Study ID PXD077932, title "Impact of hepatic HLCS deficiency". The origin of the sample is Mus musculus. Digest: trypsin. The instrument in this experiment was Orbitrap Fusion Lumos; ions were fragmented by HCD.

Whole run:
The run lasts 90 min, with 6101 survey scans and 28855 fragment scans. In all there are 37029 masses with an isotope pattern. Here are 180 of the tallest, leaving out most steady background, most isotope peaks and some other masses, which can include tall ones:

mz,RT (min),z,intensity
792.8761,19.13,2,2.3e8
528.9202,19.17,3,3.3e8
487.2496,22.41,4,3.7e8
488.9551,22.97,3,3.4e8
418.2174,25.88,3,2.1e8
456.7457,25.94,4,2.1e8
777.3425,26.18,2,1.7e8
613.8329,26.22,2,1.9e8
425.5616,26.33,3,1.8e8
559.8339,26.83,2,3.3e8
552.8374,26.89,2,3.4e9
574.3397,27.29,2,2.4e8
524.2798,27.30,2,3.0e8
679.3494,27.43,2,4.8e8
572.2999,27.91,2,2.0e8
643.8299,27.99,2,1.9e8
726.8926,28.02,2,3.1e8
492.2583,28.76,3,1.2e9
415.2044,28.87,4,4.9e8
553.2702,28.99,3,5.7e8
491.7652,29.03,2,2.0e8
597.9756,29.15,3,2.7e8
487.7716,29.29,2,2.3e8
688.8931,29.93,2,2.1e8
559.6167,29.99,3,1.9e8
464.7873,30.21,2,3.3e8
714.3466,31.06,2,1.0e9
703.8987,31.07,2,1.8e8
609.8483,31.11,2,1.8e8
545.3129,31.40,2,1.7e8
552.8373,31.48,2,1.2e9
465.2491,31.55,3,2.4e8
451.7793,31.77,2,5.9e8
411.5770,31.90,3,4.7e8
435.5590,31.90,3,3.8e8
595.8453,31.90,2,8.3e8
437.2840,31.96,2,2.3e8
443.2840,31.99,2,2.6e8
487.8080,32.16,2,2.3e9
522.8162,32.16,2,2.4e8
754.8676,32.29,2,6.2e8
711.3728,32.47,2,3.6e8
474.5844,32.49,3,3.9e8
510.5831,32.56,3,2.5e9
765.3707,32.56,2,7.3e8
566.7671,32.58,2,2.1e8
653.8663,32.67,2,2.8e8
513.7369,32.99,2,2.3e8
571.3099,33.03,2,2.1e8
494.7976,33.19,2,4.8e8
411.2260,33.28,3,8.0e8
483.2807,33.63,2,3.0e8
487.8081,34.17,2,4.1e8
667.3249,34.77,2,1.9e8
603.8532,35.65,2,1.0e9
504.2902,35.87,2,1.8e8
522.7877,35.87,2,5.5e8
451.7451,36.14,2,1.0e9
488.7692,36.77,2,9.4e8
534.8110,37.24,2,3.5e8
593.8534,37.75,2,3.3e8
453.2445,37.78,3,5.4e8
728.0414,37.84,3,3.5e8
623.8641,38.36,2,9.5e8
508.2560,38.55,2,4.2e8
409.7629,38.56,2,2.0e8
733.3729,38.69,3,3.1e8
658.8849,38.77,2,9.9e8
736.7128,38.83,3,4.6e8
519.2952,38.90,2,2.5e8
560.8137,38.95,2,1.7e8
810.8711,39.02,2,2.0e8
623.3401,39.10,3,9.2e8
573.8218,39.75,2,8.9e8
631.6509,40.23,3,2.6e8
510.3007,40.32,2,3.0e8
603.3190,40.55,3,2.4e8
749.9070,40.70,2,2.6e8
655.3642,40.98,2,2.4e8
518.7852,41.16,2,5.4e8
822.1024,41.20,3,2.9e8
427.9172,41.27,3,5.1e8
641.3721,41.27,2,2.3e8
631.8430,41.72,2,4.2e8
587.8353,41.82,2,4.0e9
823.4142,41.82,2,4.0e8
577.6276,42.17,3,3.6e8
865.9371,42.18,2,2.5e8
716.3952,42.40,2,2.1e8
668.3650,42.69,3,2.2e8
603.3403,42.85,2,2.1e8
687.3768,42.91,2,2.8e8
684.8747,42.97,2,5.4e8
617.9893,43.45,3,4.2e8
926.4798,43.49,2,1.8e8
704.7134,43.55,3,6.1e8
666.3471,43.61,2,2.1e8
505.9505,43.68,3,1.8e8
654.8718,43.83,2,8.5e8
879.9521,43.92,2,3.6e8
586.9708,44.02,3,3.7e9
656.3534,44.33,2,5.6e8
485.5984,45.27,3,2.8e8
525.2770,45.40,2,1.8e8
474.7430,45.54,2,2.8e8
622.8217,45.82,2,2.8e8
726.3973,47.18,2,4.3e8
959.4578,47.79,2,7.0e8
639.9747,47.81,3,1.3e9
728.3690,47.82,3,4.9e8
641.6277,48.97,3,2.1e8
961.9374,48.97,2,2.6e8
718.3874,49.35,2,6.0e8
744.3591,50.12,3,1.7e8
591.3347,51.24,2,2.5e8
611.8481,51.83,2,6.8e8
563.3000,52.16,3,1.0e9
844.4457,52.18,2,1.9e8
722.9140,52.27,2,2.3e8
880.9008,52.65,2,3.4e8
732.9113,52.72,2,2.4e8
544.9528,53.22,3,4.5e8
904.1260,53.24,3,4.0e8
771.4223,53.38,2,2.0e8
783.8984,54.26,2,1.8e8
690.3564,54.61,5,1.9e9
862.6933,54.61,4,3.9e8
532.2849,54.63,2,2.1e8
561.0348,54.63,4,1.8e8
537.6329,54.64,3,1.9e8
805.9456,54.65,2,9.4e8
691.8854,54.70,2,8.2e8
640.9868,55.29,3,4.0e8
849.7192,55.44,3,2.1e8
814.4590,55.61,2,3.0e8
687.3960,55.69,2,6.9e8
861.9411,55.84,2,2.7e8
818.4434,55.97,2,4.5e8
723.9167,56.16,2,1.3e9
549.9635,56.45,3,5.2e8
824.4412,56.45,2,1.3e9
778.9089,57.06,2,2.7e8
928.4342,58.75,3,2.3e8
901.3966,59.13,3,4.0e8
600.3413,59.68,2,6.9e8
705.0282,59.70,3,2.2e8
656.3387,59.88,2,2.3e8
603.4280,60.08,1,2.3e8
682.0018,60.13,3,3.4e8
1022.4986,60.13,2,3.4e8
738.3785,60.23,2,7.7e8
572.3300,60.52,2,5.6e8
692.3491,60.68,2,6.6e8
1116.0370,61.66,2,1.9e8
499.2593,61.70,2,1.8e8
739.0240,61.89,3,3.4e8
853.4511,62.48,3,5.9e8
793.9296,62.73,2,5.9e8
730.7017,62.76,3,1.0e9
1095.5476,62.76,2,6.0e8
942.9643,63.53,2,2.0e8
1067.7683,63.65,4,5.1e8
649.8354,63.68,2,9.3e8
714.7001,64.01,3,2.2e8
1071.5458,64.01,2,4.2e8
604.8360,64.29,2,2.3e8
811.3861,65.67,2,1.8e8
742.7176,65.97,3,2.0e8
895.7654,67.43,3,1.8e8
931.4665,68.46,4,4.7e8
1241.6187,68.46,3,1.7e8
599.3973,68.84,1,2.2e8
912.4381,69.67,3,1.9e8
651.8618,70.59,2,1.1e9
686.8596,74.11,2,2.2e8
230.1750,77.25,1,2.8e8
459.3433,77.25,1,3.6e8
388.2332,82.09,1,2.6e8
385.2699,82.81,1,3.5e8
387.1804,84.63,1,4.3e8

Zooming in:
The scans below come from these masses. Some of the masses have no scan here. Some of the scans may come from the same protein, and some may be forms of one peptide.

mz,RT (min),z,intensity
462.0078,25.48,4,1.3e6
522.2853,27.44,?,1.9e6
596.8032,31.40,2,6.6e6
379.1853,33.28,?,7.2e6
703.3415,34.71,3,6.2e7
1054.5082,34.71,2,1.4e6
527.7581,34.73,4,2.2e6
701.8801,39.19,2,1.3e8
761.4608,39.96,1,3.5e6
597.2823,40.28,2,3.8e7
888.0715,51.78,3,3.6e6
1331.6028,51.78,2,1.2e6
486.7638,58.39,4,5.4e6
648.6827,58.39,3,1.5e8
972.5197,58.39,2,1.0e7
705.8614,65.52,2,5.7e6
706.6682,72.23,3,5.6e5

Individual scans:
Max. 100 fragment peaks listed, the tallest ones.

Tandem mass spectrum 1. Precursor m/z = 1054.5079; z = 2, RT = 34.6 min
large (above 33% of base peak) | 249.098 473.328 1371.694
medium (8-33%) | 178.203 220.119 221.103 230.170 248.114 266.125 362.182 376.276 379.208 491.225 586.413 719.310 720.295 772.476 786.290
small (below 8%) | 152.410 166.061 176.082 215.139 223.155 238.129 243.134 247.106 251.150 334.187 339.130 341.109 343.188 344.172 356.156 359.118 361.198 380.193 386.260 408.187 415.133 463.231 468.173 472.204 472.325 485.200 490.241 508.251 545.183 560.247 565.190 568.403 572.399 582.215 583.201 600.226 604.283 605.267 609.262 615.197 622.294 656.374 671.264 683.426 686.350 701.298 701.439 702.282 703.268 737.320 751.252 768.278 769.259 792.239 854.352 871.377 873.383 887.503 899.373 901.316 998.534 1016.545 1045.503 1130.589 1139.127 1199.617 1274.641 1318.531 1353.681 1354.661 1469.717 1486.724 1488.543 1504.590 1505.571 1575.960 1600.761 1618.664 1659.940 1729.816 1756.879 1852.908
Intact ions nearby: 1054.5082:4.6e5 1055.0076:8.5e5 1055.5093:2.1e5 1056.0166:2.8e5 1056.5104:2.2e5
Proposed peptides: {"QHLENDPGSNEDADIPK(+229.16)": 0.99}
Peak labels:
| m/z | ion |
|---|---|
| 473.328 | y2 |
| 249.098 | b2-NH3 |
| 1371.694 | y11 |
| 586.413 | y3 |
| 719.310 | b6-H2O |
| 248.114 | b2-H2O |
| 362.182 | b3-NH3 |
| 376.276 | y1 |
| 720.295 | b6-NH3 |
| 772.476 | y5 |
| 266.125 | b2 |
| 379.208 | b3 |
| 230.170 | cleaved tag |
| 491.225 | b4-NH3 |
| 701.439 | y4 |
| 887.503 | y6 |
| 600.226 | internal PGSNED |
| 1504.590 | b14-H2O |
| 361.198 | b3-H2O |
| 604.283 | b5-H2O |
| 1274.641 | y10 |
| 490.241 | b4-H2O |
| 605.267 | b5-NH3 |
| 1130.589 | y8 |
| 1353.681 | y11-H2O |
| 737.320 | b6 |
| 1016.545 | y7 |
| 686.350 | y11(2+) |
| 251.150 | internal HL |
| 380.193 | internal HLE |
| 472.204 | internal LEND |
| 1505.571 | b14-NH3 |
| 485.200 | internal PGSNE |
| 1600.761 | y13 |
| 356.156 | internal PGSN |
| 568.403 | y3-H2O |
| 243.134 | internal LE |
| 508.251 | b4 |
| 1354.661 | y11-NH3 |
| 1045.503 | prec-H2O(2+) |
| 1486.724 | y12 |
| 1618.664 | b15-NH3 |
| 223.155 | internal HL-CO |
| 1729.816 | y14 |
| 238.129 | a2 |
| 215.139 | internal LE-CO |
| 998.534 | y7-H2O |
| 1318.531 | b12-H2O |
| 359.118 | internal END |
| 1199.617 | y9-H2O |
| 873.383 | b8-H2O |
| 341.109 | internal END-H2O |
| 622.294 | b5 |
| 683.426 | y4-H2O |

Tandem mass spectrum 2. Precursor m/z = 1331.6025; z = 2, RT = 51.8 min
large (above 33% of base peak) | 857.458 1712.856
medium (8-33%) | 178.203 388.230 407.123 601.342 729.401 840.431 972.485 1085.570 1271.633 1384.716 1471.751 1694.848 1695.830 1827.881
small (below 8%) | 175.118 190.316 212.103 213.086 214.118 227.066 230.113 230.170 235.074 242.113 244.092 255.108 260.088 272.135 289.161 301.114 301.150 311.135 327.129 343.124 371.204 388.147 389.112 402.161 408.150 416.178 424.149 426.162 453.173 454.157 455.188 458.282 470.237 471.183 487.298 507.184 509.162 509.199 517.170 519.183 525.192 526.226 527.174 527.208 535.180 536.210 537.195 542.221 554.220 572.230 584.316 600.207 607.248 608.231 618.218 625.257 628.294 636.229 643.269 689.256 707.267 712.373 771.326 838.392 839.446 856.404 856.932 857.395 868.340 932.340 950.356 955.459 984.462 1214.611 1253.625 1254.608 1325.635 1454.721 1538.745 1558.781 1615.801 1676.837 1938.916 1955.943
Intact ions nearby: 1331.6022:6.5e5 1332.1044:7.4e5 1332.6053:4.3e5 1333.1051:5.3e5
Proposed peptides: {"M(+15.99)SGDQTAQDPGSSLGELDQQNVVNR": 0.99}
Peak labels:
| m/z | ion |
|---|---|
| 1712.856 | y16 |
| 857.458 | y7 |
| 1271.633 | y11 |
| 1085.570 | y9 |
| 972.485 | y8 |
| 1471.751 | y13 |
| 1384.716 | y12 |
| 388.230 | y3 |
| 840.431 | y7-NH3 |
| 1695.830 | y16-NH3 |
| 601.342 | y5 |
| 1694.848 | y16-H2O |
| 407.123 | b4 |
| 1827.881 | y17 |
| 729.401 | y6 |
| 1615.801 | y15 |
| 1558.781 | y14 |
| 235.074 | b2 |
| 175.118 | y1 |
| 487.298 | y4 |
| 289.161 | y2 |
| 1214.611 | y10 |
| 244.092 | internal DQ |
| 471.183 | b5-CH4SO |
| 272.135 | y2-NH3 |
| 535.180 | b5 |
| 636.229 | b6 |
| 517.170 | b5-H2O |
| 1254.608 | y11-NH3 |
| 343.124 | b4-CH4SO |
| 689.256 | b7-H2O |
| 618.218 | b6-H2O |
| 584.316 | y5-NH3 |
| 212.103 | internal QT-H2O |
| 389.112 | b4-H2O |
| 572.230 | b6-CH4SO |
| 416.178 | internal DQTA |
| 643.269 | b7-CH4SO |
| 1955.943 | y18 |
| 1938.916 | y18-NH3 |
| 1253.625 | y11-H2O |
| 950.356 | b9 |
| 608.231 | a6 |
| 932.340 | b9-H2O |
| 301.114 | internal GDQ |
| 260.088 | internal SGD |
| 301.150 | internal QTA |
| 388.147 | internal SGDQ |
| 242.113 | internal PGS |
| 371.204 | y3-NH3 |
| 771.326 | b8-CH4SO |
| 712.373 | y6-NH3 |
| 230.113 | internal QT |
| 856.932 | y16(2+) |
| 213.086 | internal DP |
| 402.161 | internal GDQT |
| 955.459 | y8-NH3 |
| 507.184 | a5 |
| 707.267 | b7 |
| 214.118 | internal NV |
| 470.237 | internal QQNV |
| 1454.721 | y13-NH3 |

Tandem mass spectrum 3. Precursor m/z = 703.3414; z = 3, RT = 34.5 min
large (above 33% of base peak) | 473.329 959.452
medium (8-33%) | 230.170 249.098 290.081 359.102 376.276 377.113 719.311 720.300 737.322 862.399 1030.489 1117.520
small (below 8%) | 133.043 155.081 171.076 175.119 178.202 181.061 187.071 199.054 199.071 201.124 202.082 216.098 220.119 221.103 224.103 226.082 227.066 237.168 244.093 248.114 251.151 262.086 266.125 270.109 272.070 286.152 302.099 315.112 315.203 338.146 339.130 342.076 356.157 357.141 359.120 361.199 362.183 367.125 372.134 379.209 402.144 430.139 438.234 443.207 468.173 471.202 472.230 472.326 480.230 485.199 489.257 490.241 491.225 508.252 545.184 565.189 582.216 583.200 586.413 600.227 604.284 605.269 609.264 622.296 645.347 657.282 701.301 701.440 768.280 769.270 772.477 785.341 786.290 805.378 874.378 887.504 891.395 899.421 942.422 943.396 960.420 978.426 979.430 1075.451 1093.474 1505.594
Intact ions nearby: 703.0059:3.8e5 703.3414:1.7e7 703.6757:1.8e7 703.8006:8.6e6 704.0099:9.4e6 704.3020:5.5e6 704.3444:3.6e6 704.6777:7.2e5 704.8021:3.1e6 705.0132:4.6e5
Same neutral mass as scan 1, in a different charge state and at about the same time. Shared peaks include that scan's b5, b6, y1, y2, y3, y4, y5 and y6.
Proposed peptides: {"QHLENDPGSNEDADIPK(+229.16)": 0.99}
Peak labels:
| m/z | ion |
|---|---|
| 473.329 | y2 |
| 376.276 | y1 |
| 719.311 | b6-H2O |
| 249.098 | b2-NH3 |
| 720.300 | b6-NH3 |
| 230.170 | cleaved tag |
| 737.322 | b6 |
| 237.168 | y2(2+) |
| 586.413 | y3 |
| 701.440 | y4 |
| 362.183 | b3-NH3 |
| 266.125 | b2 |
| 248.114 | b2-H2O |
| 600.227 | internal PGSNED |
| 379.209 | b3 |
| 491.225 | b4-NH3 |
| 244.093 | internal EN |
| 485.199 | internal PGSNE |
| 887.504 | y6 |
| 772.477 | y5 |
| 155.081 | internal PG |
| 356.157 | internal PGSN |
| 960.420 | b9-H2O |
| 604.284 | b5-H2O |
| 361.199 | b3-H2O |
| 605.269 | b5-NH3 |
| 874.378 | b8-NH3 |
| 891.395 | b8 |
| 302.099 | internal DAD |
| 187.071 | internal DA |
| 979.430 | b9 isotope |
| 359.120 | internal END |
| 202.082 | internal SN |
| 490.241 | b4-H2O |
| 226.082 | internal EN-H2O |
| 978.426 | b9 |
| 1075.451 | b10-NH3 |
| 270.109 | internal DPG |
| 622.296 | b5 |
| 357.141 | internal DPGS |
| 216.098 | internal EN-CO |
| 251.151 | internal HL |
| 508.252 | b4 |

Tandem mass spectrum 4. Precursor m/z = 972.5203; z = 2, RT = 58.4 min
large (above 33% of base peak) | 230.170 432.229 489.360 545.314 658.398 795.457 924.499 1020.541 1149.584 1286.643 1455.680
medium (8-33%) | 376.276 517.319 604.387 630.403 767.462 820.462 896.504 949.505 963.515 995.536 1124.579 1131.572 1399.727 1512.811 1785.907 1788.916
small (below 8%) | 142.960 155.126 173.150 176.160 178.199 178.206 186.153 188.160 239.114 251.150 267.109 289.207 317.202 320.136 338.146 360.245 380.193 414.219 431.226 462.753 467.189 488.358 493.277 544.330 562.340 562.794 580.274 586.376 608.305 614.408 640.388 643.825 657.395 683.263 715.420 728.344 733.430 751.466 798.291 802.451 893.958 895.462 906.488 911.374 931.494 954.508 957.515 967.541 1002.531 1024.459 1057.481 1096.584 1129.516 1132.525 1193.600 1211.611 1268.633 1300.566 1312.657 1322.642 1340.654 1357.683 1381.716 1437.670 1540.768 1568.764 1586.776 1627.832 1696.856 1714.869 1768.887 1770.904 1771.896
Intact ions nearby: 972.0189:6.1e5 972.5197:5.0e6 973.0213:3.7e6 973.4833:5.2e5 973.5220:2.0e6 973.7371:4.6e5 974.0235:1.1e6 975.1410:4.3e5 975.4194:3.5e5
Proposed peptides: {"(+229.16)-SDILHEAESEDLK(+229.16)": 0.99}
Peak labels:
| m/z | ion |
|---|---|
| 432.229 | b2 |
| 658.398 | b4 |
| 489.360 | y2 |
| 545.314 | b3 |
| 1020.541 | y7 |
| 1286.643 | y9 |
| 924.499 | b6 |
| 1149.584 | y8 |
| 230.170 | cleaved tag |
| 795.457 | b5 |
| 1455.680 | b11 |
| 820.462 | y5 |
| 376.276 | y1 |
| 1399.727 | y10 |
| 1124.579 | b8 |
| 963.515 | prec-H2O(2+) |
| 949.505 | y6 |
| 767.462 | a5 |
| 995.536 | b7 |
| 604.387 | y3 |
| 1512.811 | y11 |
| 630.403 | a4 |
| 517.319 | a3 |
| 1131.572 | y8-H2O |
| 896.504 | a6 |
| 733.430 | y4 |
| 1568.764 | b12 |
| 1340.654 | b10 |
| 317.202 | b1 |
| 1193.600 | b9-H2O |
| 1437.670 | b11-H2O |
| 643.825 | y9(2+) |
| 267.109 | internal HE |
| 1096.584 | a8 |
| 931.494 | y6-H2O |
| 728.344 | b11(2+) |
| 1211.611 | b9 |
| 1268.633 | y9-H2O |
| 251.150 | internal LH |
| 1627.832 | y12 |
| 467.189 | internal HEAE |
| 414.219 | b2-H2O |
| 1002.531 | y7-H2O |
| 1322.642 | b10-H2O |
| 1312.657 | a10 |
| 967.541 | a7 |
| 380.193 | internal LHE |
| 289.207 | a1 |
| 906.488 | b6-H2O |
| 640.388 | b4-H2O |
| 1540.768 | a12 |
| 462.753 | b6(2+) |
| 1381.716 | y10-H2O |
| 715.420 | y4-H2O |
| 802.451 | y5-H2O |
| 493.277 | internal ILHE |
| 320.136 | internal HEA-H2O |
| 338.146 | internal HEA |
| 562.794 | b8(2+) |
| 586.376 | y3-H2O |
| 239.114 | internal HE-CO |

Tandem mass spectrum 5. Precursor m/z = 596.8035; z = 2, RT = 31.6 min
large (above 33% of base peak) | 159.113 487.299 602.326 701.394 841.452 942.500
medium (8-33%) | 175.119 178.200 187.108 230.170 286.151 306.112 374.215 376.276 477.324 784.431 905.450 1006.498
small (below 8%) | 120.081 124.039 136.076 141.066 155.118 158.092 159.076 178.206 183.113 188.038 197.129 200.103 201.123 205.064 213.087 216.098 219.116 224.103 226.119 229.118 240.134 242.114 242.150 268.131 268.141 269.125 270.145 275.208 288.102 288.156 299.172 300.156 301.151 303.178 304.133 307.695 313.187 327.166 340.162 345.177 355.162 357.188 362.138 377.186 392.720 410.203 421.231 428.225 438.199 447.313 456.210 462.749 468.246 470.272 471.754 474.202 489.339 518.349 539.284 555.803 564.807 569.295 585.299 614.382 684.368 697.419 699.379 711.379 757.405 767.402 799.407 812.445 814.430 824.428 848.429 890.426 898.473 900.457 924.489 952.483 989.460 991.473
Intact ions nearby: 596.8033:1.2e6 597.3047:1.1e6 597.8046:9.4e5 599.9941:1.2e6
Proposed peptides: {"SVTGM(+15.99)VDLAQR": 0.99}
Peak labels:
| m/z | ion |
|---|---|
| 159.113 | a2 |
| 942.500 | y9-CH4SO |
| 487.299 | y4 |
| 602.326 | y5 |
| 841.452 | y8-CH4SO |
| 701.394 | y6 |
| 187.108 | b2 |
| 784.431 | y7-CH4SO |
| 374.215 | y3 |
| 175.119 | y1 |
| 1006.498 | y9 |
| 905.450 | y8 |
| 306.112 | internal TGM(+15.99) |
| 286.151 | y2-NH3 |
| 848.429 | y7 |
| 303.178 | y2 |
| 159.076 | internal TG |
| 205.064 | internal GM(+15.99) |
| 327.166 | b4-H2O |
| 585.299 | y5-NH3 |
| 158.092 | y1-NH3 |
| 357.188 | y3-NH3 |
| 470.272 | y4-NH3 |
| 288.156 | b3 |
| 201.123 | internal VT |
| 684.368 | y6-NH3 |
| 200.103 | internal AQ |
| 288.102 | internal TGM(+15.99)-H2O |
| 270.145 | b3-H2O |
| 141.066 | internal TG-H2O |
| 345.177 | b4 |
| 474.202 | b5-H2O |
| 229.118 | internal DL |
| 564.807 | prec-CH4SO(2+) |
| 362.138 | internal M(+15.99)VD |
| 300.156 | internal DLA |
| 313.187 | internal LAQ |
| 890.426 | b9 |
| 183.113 | internal VT-H2O |
| 304.133 | internal GM(+15.99)V |

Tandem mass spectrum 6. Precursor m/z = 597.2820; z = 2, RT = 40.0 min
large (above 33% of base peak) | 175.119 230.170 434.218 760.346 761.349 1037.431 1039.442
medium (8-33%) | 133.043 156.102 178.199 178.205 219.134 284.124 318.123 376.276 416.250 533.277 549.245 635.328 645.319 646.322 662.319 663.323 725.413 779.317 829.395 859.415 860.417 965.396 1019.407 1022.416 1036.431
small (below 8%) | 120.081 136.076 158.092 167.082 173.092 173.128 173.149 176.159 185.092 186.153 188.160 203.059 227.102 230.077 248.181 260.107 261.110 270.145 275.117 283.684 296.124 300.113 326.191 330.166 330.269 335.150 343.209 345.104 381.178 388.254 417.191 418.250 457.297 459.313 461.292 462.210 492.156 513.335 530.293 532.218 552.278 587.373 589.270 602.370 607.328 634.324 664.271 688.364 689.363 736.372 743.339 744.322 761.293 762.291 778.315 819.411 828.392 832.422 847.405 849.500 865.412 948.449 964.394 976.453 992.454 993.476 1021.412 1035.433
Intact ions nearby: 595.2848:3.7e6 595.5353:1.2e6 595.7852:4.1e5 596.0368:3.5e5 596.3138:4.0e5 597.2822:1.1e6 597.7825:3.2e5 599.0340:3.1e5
Proposed peptides: {"(+229.16)-WNDDVC(+57.02)R": 0.99}
Peak labels:
| m/z | ion |
|---|---|
| 760.346 | b4 |
| 230.170 | cleaved tag |
| 434.218 | y3 |
| 175.119 | y1 |
| 549.245 | y4 |
| 318.123 | y2-NH3 |
| 645.319 | b3 |
| 133.043 | C(cam) immonium |
| 416.250 | b1 |
| 859.415 | b5 |
| 158.092 | y1-NH3 |
| 335.150 | y2 |
| 530.293 | b2 |
| 778.315 | y6 |
| 388.254 | a1 |
| 345.104 | internal NDD |
| 761.293 | y6-NH3 |
| 532.218 | y4-NH3 |
| 664.271 | y5 |
| 417.191 | y3-NH3 |

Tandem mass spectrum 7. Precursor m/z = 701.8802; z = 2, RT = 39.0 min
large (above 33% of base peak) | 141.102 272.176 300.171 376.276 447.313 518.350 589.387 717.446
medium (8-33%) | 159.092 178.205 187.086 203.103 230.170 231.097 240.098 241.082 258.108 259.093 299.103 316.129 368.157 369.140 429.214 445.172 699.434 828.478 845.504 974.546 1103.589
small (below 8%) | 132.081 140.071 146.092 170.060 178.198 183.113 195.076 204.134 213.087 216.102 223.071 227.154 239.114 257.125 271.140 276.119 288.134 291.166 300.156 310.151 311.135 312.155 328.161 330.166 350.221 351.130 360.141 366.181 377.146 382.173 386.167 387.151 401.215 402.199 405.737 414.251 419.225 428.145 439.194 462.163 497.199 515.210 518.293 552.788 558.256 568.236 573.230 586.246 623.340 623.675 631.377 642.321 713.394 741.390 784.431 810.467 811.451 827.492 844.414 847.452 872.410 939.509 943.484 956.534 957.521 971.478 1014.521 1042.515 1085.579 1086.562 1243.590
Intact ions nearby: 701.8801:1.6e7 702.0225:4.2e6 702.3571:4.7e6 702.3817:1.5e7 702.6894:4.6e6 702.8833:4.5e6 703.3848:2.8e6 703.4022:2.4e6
Proposed peptides: {"LWEEQQAAAK(+229.16)": 0.99}
Peak labels:
| m/z | ion |
|---|---|
| 589.387 | y4 |
| 518.350 | y3 |
| 447.313 | y2 |
| 376.276 | y1 |
| 717.446 | y5 |
| 300.171 | b2 |
| 272.176 | a2 |
| 230.170 | cleaved tag |
| 974.546 | y7 |
| 1103.589 | y8 |
| 845.504 | y6 |
| 828.478 | y6-NH3 |
| 240.098 | internal EQ-H2O |
| 159.092 | W immonium |
| 241.082 | internal EE-H2O |
| 369.140 | internal EEQ-H2O |
| 316.129 | internal WE |
| 429.214 | b3 |
| 258.108 | internal EQ |
| 259.093 | internal EE |
| 445.172 | internal WEE |
| 368.157 | internal EQQ-H2O |
| 231.097 | internal EE-CO |
| 257.125 | internal QQ |
| 1086.562 | y8-NH3 |
| 387.151 | internal EEQ |
| 956.534 | y7-H2O |
| 1085.579 | y8-H2O |
| 386.167 | internal EQQ |
| 558.256 | b4 |
| 288.134 | internal WE-CO |
| 957.521 | y7-NH3 |
| 573.230 | internal WEEQ |
| 515.210 | internal EEQQ |
| 401.215 | a3 |
| 328.161 | internal QQA |
| 271.140 | internal QAA |

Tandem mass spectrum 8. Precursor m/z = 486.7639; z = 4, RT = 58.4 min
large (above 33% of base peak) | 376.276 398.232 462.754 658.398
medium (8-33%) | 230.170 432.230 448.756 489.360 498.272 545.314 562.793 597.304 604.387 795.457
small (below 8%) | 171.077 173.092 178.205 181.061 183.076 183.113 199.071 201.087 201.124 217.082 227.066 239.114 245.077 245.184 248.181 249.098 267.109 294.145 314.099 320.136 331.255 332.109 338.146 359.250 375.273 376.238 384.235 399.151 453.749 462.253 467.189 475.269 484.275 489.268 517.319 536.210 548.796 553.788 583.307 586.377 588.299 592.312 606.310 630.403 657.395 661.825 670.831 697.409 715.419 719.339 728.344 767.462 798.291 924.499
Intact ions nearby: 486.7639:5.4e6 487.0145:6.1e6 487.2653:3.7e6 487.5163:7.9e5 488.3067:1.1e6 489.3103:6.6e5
The same neutral mass as scan 4, in a different charge state and at about the same time. The peaks in common include scan 4's b5, b6, b6(2+), b8(2+), b11(2+), y1, y2 and y3.
Proposed peptides: {"(+229.16)-SDILHEAESEDLK(+229.16)": 0.99}
Peak labels:
| m/z | ion |
|---|---|
| 376.276 | y1 |
| 658.398 | b4 |
| 462.754 | b6(2+) |
| 398.232 | b5(2+) |
| 498.272 | b7(2+) |
| 545.314 | b3 |
| 489.360 | y2 |
| 432.230 | b2 |
| 562.793 | b8(2+) |
| 604.387 | y3 |
| 597.304 | b9-H2O(2+) |
| 230.170 | cleaved tag |
| 795.457 | b5 |
| 606.310 | b9(2+) |
| 728.344 | b11(2+) |
| 630.403 | a4 |
| 267.109 | internal HE |
| 924.499 | b6 |
| 767.462 | a5 |
| 586.377 | y3-H2O |
| 199.071 | internal ES-H2O |
| 661.825 | b10-H2O(2+) |
| 217.082 | internal ES |
| 719.339 | b11-H2O(2+) |
| 517.319 | a3 |
| 467.189 | internal HEAE |
| 320.136 | internal HEA-H2O |
| 359.250 | y1-NH3 |
| 553.788 | b8-H2O(2+) |
| 201.087 | internal EA |
| 332.109 | internal SED |
| 239.114 | internal HE-CO |
| 183.076 | internal EA-H2O |
| 670.831 | b10(2+) |
| 489.268 | b7-H2O(2+) |
| 249.098 | internal HE-H2O |
| 245.184 | y2(2+) |
| 453.749 | b6-H2O(2+) |
| 338.146 | internal HEA |
| 227.066 | internal ED-H2O |
| 715.419 | y4-H2O |
| 245.077 | internal ED |
| 314.099 | internal SED-H2O |
| 173.092 | internal EA-CO |

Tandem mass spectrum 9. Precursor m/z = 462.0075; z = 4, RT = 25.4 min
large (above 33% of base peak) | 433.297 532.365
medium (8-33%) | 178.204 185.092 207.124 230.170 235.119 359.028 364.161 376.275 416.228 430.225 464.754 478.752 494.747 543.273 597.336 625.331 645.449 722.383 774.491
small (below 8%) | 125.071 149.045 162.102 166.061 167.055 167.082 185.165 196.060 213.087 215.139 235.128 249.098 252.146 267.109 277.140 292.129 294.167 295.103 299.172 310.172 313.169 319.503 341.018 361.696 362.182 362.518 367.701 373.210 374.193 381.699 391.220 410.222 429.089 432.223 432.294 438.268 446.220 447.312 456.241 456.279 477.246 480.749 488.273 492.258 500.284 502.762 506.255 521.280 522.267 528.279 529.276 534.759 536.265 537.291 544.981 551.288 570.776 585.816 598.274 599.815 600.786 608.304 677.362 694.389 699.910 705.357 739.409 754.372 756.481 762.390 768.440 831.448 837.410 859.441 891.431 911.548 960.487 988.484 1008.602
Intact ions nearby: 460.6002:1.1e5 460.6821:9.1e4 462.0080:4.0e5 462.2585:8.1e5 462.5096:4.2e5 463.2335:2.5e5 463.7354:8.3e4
Proposed peptides: {"DPPHRPHPHELVGK(+229.16)": 0.99}
Peak labels:
| m/z | ion |
|---|---|
| 433.297 | y2 |
| 532.365 | y3 |
| 625.331 | internal PHRPH |
| 722.383 | internal PPHRPH |
| 185.092 | a2 |
| 376.275 | y1 |
| 645.449 | y4 |
| 230.170 | cleaved tag |
| 774.491 | y5 |
| 364.161 | internal PHE |
| 391.220 | internal PHR |
| 528.279 | internal HRPH |
| 488.273 | internal PPHR |
| 213.087 | b2 |
| 536.265 | b9(2+) |
| 837.410 | b7 |
| 544.981 | y12(3+) |
| 292.129 | b3-H2O |
| 600.786 | b10(2+) |
| 911.548 | y6 |
| 477.246 | internal PHEL |
| 768.440 | y11(2+) |
| 756.481 | y5-H2O |
| 598.274 | internal PHPHE |
| 456.279 | y6(2+) |
| 699.910 | y10(2+) |
| 1008.602 | y7 |

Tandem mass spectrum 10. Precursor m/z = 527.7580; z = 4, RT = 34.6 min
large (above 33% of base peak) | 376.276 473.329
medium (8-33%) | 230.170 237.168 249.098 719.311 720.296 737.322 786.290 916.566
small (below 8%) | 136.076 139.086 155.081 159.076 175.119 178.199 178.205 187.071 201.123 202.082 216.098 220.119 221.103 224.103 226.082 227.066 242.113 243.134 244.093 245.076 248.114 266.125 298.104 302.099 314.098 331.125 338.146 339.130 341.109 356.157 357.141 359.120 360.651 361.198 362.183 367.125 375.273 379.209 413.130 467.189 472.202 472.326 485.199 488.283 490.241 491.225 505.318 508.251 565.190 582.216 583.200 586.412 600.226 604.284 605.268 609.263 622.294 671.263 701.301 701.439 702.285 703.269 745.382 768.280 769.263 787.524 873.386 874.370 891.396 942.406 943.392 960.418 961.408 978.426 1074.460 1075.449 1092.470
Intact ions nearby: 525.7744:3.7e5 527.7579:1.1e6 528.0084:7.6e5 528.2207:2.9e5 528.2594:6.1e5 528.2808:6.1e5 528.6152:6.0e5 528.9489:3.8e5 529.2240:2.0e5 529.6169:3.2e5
The same neutral mass as scan 3, at another charge and at about the same time. Recurring here: that scan's b6, b8, b9, y1, y2, y2(2+), y3 and y4.
Proposed peptides: {"QHLENDPGSNEDADIPK(+229.16)": 0.99}
Peak labels:
| m/z | ion |
|---|---|
| 473.329 | y2 |
| 376.276 | y1 |
| 237.168 | y2(2+) |
| 720.296 | b6-NH3 |
| 719.311 | b6-H2O |
| 249.098 | b2-NH3 |
| 737.322 | b6 |
| 230.170 | cleaved tag |
| 600.226 | internal PGSNED |
| 362.183 | b3-NH3 |
| 485.199 | internal PGSNE |
| 248.114 | b2-H2O |
| 266.125 | b2 |
| 379.209 | b3 |
| 491.225 | b4-NH3 |
| 604.284 | b5-H2O |
| 605.268 | b5-NH3 |
| 244.093 | internal EN |
| 356.157 | internal PGSN |
| 960.418 | b9-H2O |
| 187.071 | internal DA |
| 490.241 | b4-H2O |
| 622.294 | b5 |
| 874.370 | b8-NH3 |
| 891.396 | b8 |
| 586.412 | y3 |
| 978.426 | b9 |
| 226.082 | internal EN-H2O |
| 361.198 | b3-H2O |
| 508.251 | b4 |
| 359.120 | internal END |
| 701.439 | y4 |
| 961.408 | b9-NH3 |
| 159.076 | internal DA-CO |
| 155.081 | internal PG |
| 202.082 | internal SN |
| 227.066 | internal ED-H2O |
| 216.098 | internal EN-CO |
| 472.202 | internal LEND |
| 1092.470 | b10 |
| 242.113 | internal PGS |
| 873.386 | b8-H2O |
| 302.099 | internal DAD |
| 341.109 | internal END-H2O |
| 360.651 | b6-NH3(2+) |
| 243.134 | internal LE |
| 357.141 | internal DPGS |
| 1074.460 | b10-H2O |
| 224.103 | internal PGS-H2O |
| 245.076 | internal ED |
| 1075.449 | b10-NH3 |
| 331.125 | internal SNE |

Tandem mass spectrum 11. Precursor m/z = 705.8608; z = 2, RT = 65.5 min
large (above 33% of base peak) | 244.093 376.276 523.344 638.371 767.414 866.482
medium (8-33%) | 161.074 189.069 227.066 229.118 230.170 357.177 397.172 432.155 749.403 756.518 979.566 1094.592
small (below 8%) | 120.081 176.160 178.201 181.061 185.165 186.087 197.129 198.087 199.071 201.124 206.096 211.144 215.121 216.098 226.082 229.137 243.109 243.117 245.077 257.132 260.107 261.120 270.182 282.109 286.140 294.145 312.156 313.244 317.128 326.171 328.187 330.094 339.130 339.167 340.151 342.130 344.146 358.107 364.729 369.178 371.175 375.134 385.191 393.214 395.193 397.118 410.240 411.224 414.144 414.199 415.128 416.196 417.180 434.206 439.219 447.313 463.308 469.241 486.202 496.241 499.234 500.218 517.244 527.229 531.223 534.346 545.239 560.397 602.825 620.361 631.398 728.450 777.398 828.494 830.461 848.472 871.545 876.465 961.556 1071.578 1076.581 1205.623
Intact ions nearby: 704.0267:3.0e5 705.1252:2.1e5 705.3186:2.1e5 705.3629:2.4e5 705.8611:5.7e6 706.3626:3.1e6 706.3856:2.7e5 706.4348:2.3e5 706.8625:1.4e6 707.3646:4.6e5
Proposed peptides: {"GMQDLVEDFK(+229.16)": 0.99}
Peak labels:
| m/z | ion |
|---|---|
| 767.414 | y4 |
| 523.344 | y2 |
| 866.482 | y5 |
| 638.371 | y3 |
| 376.276 | y1 |
| 244.093 | internal QD |
| 230.170 | cleaved tag |
| 1094.592 | y7 |
| 979.566 | y6 |
| 432.155 | b4 |
| 749.403 | y4-H2O |
| 161.074 | a2 |
| 227.066 | internal ED-H2O |
| 357.177 | internal QDL |
| 229.118 | internal DL |
| 189.069 | b2 |
| 375.134 | internal MQD |
| 317.128 | b3 |
| 201.124 | internal DL-CO |
| 517.244 | a5 |
| 545.239 | b5 |
| 260.107 | internal MQ |
| 415.128 | b4-NH3 |
| 216.098 | internal QD-CO |
| 120.081 | F immonium |
| 414.144 | b4-H2O |
| 328.187 | internal DLV |
| 1205.623 | y8-NH3 |
| 527.229 | b5-H2O |
| 602.825 | y8-H2O(2+) |
| 620.361 | y3-H2O |
| 848.472 | y5-H2O |
| 344.146 | internal VED |
| 1076.581 | y7-H2O |
| 961.556 | y6-H2O |
| 245.077 | internal ED |

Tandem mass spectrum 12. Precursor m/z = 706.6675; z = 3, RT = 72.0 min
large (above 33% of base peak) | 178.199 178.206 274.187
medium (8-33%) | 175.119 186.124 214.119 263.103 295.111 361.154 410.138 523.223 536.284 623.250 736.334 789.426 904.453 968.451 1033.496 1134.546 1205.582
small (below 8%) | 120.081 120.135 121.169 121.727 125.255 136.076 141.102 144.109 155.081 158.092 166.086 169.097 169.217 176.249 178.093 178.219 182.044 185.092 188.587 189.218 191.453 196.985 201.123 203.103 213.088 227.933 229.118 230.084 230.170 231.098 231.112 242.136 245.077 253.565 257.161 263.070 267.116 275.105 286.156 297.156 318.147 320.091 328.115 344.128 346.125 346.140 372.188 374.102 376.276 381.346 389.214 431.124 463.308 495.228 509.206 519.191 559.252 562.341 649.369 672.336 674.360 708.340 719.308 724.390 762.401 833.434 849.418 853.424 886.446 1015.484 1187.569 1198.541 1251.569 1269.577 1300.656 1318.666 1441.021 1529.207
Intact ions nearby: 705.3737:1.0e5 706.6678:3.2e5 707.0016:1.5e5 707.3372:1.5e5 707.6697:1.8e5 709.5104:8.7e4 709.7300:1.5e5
Proposed peptides: no peptide assigned

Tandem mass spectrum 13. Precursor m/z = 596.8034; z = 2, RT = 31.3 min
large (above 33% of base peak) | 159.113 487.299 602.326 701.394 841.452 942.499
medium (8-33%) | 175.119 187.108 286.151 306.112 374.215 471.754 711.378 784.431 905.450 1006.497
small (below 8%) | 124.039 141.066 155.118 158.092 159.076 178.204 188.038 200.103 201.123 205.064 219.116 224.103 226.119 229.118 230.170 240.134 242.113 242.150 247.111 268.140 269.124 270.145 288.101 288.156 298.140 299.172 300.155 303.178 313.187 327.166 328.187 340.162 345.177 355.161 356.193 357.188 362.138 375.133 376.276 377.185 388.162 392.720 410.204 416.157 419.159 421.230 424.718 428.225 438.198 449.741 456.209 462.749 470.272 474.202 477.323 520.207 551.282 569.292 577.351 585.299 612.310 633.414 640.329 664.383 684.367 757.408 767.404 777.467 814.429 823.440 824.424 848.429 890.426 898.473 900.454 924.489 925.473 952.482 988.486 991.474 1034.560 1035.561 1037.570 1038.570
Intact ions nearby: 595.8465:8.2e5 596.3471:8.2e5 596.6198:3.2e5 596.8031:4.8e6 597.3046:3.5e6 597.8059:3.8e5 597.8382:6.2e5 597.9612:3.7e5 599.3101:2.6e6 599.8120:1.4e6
Same precursor as scan 5 and at about the same time. The peaks in common include scan 5's y2, y3, y4, y5, y6, y7, y8 and y9.
Proposed peptides: {"SVTGM(+15.99)VDLAQR": 0.99}
Peak labels:
| m/z | ion |
|---|---|
| 942.499 | y9-CH4SO |
| 159.113 | a2 |
| 841.452 | y8-CH4SO |
| 487.299 | y4 |
| 701.394 | y6 |
| 602.326 | y5 |
| 187.108 | b2 |
| 784.431 | y7-CH4SO |
| 374.215 | y3 |
| 175.119 | y1 |
| 905.450 | y8 |
| 1006.497 | y9 |
| 306.112 | internal TGM(+15.99) |
| 286.151 | y2-NH3 |
| 303.178 | y2 |
| 205.064 | internal GM(+15.99) |
| 848.429 | y7 |
| 392.720 | y7-CH4SO(2+) |
| 219.116 | internal M(+15.99)V-CO |
| 357.188 | y3-NH3 |
| 159.076 | internal TG |
| 585.299 | y5-NH3 |
| 327.166 | b4-H2O |
| 288.156 | b3 |
| 158.092 | y1-NH3 |
| 470.272 | y4-NH3 |
| 200.103 | internal AQ |
| 201.123 | internal VT |
| 288.101 | internal TGM(+15.99)-H2O |
| 313.187 | internal LAQ |
| 141.066 | internal TG-H2O |
| 345.177 | b4 |
| 474.202 | b5-H2O |
| 270.145 | b3-H2O |
| 362.138 | internal M(+15.99)VD |
| 424.718 | y7(2+) |
| 247.111 | internal M(+15.99)V |
| 300.155 | internal DLA |
| 684.367 | y6-NH3 |
| 988.486 | y9-H2O |
| 890.426 | b9 |
| 328.187 | internal VDL |
| 419.159 | internal GM(+15.99)VD |
| 229.118 | internal DL |

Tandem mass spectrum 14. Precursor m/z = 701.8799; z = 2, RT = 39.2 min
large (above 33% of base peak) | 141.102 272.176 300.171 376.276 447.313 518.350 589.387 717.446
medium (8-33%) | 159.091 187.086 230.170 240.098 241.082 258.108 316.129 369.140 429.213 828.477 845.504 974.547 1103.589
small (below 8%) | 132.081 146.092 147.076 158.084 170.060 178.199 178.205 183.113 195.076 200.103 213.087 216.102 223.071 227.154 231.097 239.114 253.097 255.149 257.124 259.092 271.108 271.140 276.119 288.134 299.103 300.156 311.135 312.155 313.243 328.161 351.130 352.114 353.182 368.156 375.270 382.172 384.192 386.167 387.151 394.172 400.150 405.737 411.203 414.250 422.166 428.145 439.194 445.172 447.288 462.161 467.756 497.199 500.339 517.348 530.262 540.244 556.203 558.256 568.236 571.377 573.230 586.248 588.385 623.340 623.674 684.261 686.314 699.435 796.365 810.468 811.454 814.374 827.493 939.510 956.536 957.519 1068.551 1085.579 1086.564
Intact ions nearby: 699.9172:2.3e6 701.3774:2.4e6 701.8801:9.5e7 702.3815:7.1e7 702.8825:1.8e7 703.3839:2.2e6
Same precursor as scan 7 and at about the same time. The peaks in common include that scan's y1, y2, y3, y4, y5, y6, y7 and y8.
Proposed peptides: {"LWEEQQAAAK(+229.16)": 0.99}
Peak labels:
| m/z | ion |
|---|---|
| 589.387 | y4 |
| 518.350 | y3 |
| 447.313 | y2 |
| 376.276 | y1 |
| 717.446 | y5 |
| 300.171 | b2 |
| 272.176 | a2 |
| 1103.589 | y8 |
| 974.547 | y7 |
| 845.504 | y6 |
| 230.170 | cleaved tag |
| 828.477 | y6-NH3 |
| 159.091 | W immonium |
| 240.098 | internal EQ-H2O |
| 369.140 | internal EEQ-H2O |
| 241.082 | internal EE-H2O |
| 316.129 | internal WE |
| 429.213 | b3 |
| 258.108 | internal EQ |
| 368.156 | internal EQQ-H2O |
| 445.172 | internal WEE |
| 1085.579 | y8-H2O |
| 956.536 | y7-H2O |
| 259.092 | internal EE |
| 387.151 | internal EEQ |
| 257.124 | internal QQ |
| 1086.564 | y8-NH3 |
| 386.167 | internal EQQ |
| 558.256 | b4 |
| 957.519 | y7-NH3 |
| 288.134 | internal WE-CO |
| 573.230 | internal WEEQ |
| 231.097 | internal EE-CO |
| 200.103 | internal QA |
| 328.161 | internal QQA |
| 530.262 | a4 |
| 686.314 | b5 |
| 500.339 | y3-H2O |
| 571.377 | y4-H2O |
| 540.244 | b4-H2O |
| 411.203 | b3-H2O |
| 814.374 | b6 |
| 796.365 | b6-H2O |
| 271.140 | internal QAA |

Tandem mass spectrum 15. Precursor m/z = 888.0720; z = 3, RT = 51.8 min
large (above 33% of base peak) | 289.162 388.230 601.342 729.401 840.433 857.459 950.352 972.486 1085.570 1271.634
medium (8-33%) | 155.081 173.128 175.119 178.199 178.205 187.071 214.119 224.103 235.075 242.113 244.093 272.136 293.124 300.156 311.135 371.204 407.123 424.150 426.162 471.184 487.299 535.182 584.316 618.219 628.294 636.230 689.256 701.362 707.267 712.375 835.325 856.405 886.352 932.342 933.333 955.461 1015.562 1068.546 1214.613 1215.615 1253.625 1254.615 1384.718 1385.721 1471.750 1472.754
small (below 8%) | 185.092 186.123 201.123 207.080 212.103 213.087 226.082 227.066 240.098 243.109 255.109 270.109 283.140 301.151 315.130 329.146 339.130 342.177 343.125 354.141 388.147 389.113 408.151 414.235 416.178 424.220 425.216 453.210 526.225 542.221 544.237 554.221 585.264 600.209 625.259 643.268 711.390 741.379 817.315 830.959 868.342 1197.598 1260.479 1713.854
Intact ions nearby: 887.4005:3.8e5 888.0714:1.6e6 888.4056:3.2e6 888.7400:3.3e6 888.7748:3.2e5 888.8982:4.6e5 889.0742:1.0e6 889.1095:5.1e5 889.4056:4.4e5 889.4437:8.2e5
The same neutral mass as scan 2, at another charge and at about the same time. The peaks in common include scan 2's y6, y7, y8, y9, y10, y11, y12 and y13.
Proposed peptides: {"M(+15.99)SGDQTAQDPGSSLGELDQQNVVNR": 0.99}
Peak labels:
| m/z | ion |
|---|---|
| 1271.634 | y11 |
| 972.486 | y8 |
| 857.459 | y7 |
| 388.230 | y3 |
| 1085.570 | y9 |
| 601.342 | y5 |
| 840.433 | y7-NH3 |
| 729.401 | y6 |
| 950.352 | b9 |
| 289.162 | y2 |
| 175.119 | y1 |
| 487.299 | y4 |
| 244.093 | internal DQ |
| 235.075 | b2 |
| 835.325 | b8 |
| 535.182 | b5 |
| 1254.615 | y11-NH3 |
| 407.123 | b4 |
| 272.136 | y2-NH3 |
| 1215.615 | y10 isotope |
| 1385.721 | y12 isotope |
| 1214.613 | y10 |
| 618.219 | b6-H2O |
| 1384.718 | y12 |
| 955.461 | y8-NH3 |
| 224.103 | internal PGS-H2O |
| 932.342 | b9-H2O |
| 155.081 | internal PG |
| 242.113 | internal PGS |
| 689.256 | b7-H2O |
| 707.267 | b7 |
| 636.230 | b6 |
| 1472.754 | y13 isotope |
| 214.119 | internal NV |
| 1471.750 | y13 |
| 886.352 | b9-CH4SO |
| 187.071 | internal GE |
| 933.333 | b9-NH3 |
| 584.316 | y5-NH3 |
| 1253.625 | y11-H2O |
| 300.156 | internal LGE |
| 1068.546 | y9-NH3 |
| 471.184 | b5-CH4SO |
| 371.204 | y3-NH3 |
| 173.128 | internal SL-CO |
| 712.375 | y6-NH3 |
| 270.109 | internal DPG |
| 643.268 | b7-CH4SO |
| 329.146 | internal PGSS |
| 213.087 | internal DP |
| 343.125 | b4-CH4SO |
| 817.315 | b8-H2O |
| 207.080 | a2 |
| 185.092 | internal DP-CO |
| 315.130 | internal AQD |
| 389.113 | b4-H2O |
| 283.140 | internal QTA-H2O |
| 1260.479 | b13-H2O |
| 342.177 | internal QNV |
| 416.178 | internal DQTA |
| 388.147 | internal SGDQ |
| 201.123 | internal SL |
| 186.123 | internal NV-CO |
| 301.151 | internal QTA |
| 243.109 | internal QN |

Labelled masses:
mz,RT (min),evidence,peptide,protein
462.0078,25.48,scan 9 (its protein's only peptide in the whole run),DPPHRPHPHELVGK(+229.16),Rela (rests on one peptide)
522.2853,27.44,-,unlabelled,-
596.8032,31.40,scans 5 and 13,SVTGM(+15.99)VDLAQR,Plin5
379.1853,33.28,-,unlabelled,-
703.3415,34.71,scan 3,QHLENDPGSNEDADIPK(+229.16),Txnl1
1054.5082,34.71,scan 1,QHLENDPGSNEDADIPK(+229.16),Txnl1
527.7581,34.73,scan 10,QHLENDPGSNEDADIPK(+229.16),Txnl1
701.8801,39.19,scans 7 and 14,LWEEQQAAAK(+229.16),Prkcsh
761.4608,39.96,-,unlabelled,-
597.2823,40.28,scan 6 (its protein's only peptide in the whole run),(+229.16)-WNDDVC(+57.02)R,Asgr1 (rests on one peptide)
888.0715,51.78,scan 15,M(+15.99)SGDQTAQDPGSSLGELDQQNVVNR,Plin5
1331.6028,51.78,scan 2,M(+15.99)SGDQTAQDPGSSLGELDQQNVVNR,Plin5
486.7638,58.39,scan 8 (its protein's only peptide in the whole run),(+229.16)-SDILHEAESEDLK(+229.16),Echdc3 (rests on one peptide)
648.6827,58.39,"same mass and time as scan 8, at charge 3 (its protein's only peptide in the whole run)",(+229.16)-SDILHEAESEDLK(+229.16),Echdc3 (rests on one peptide)
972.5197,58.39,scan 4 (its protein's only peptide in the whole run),(+229.16)-SDILHEAESEDLK(+229.16),Echdc3 (rests on one peptide)
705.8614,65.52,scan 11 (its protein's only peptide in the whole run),GMQDLVEDFK(+229.16),"KRT6A of Homo sapiens (or a close relative), a contaminant (rests on one peptide)"
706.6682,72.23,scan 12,unlabelled,-

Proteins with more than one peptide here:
- Scans 2, 5, 13 and 15: 2 peptides of Perilipin-5 (Plin5, Q8BVZ1). These scans cover residues 16-40 and 140-150 of its 463 residues.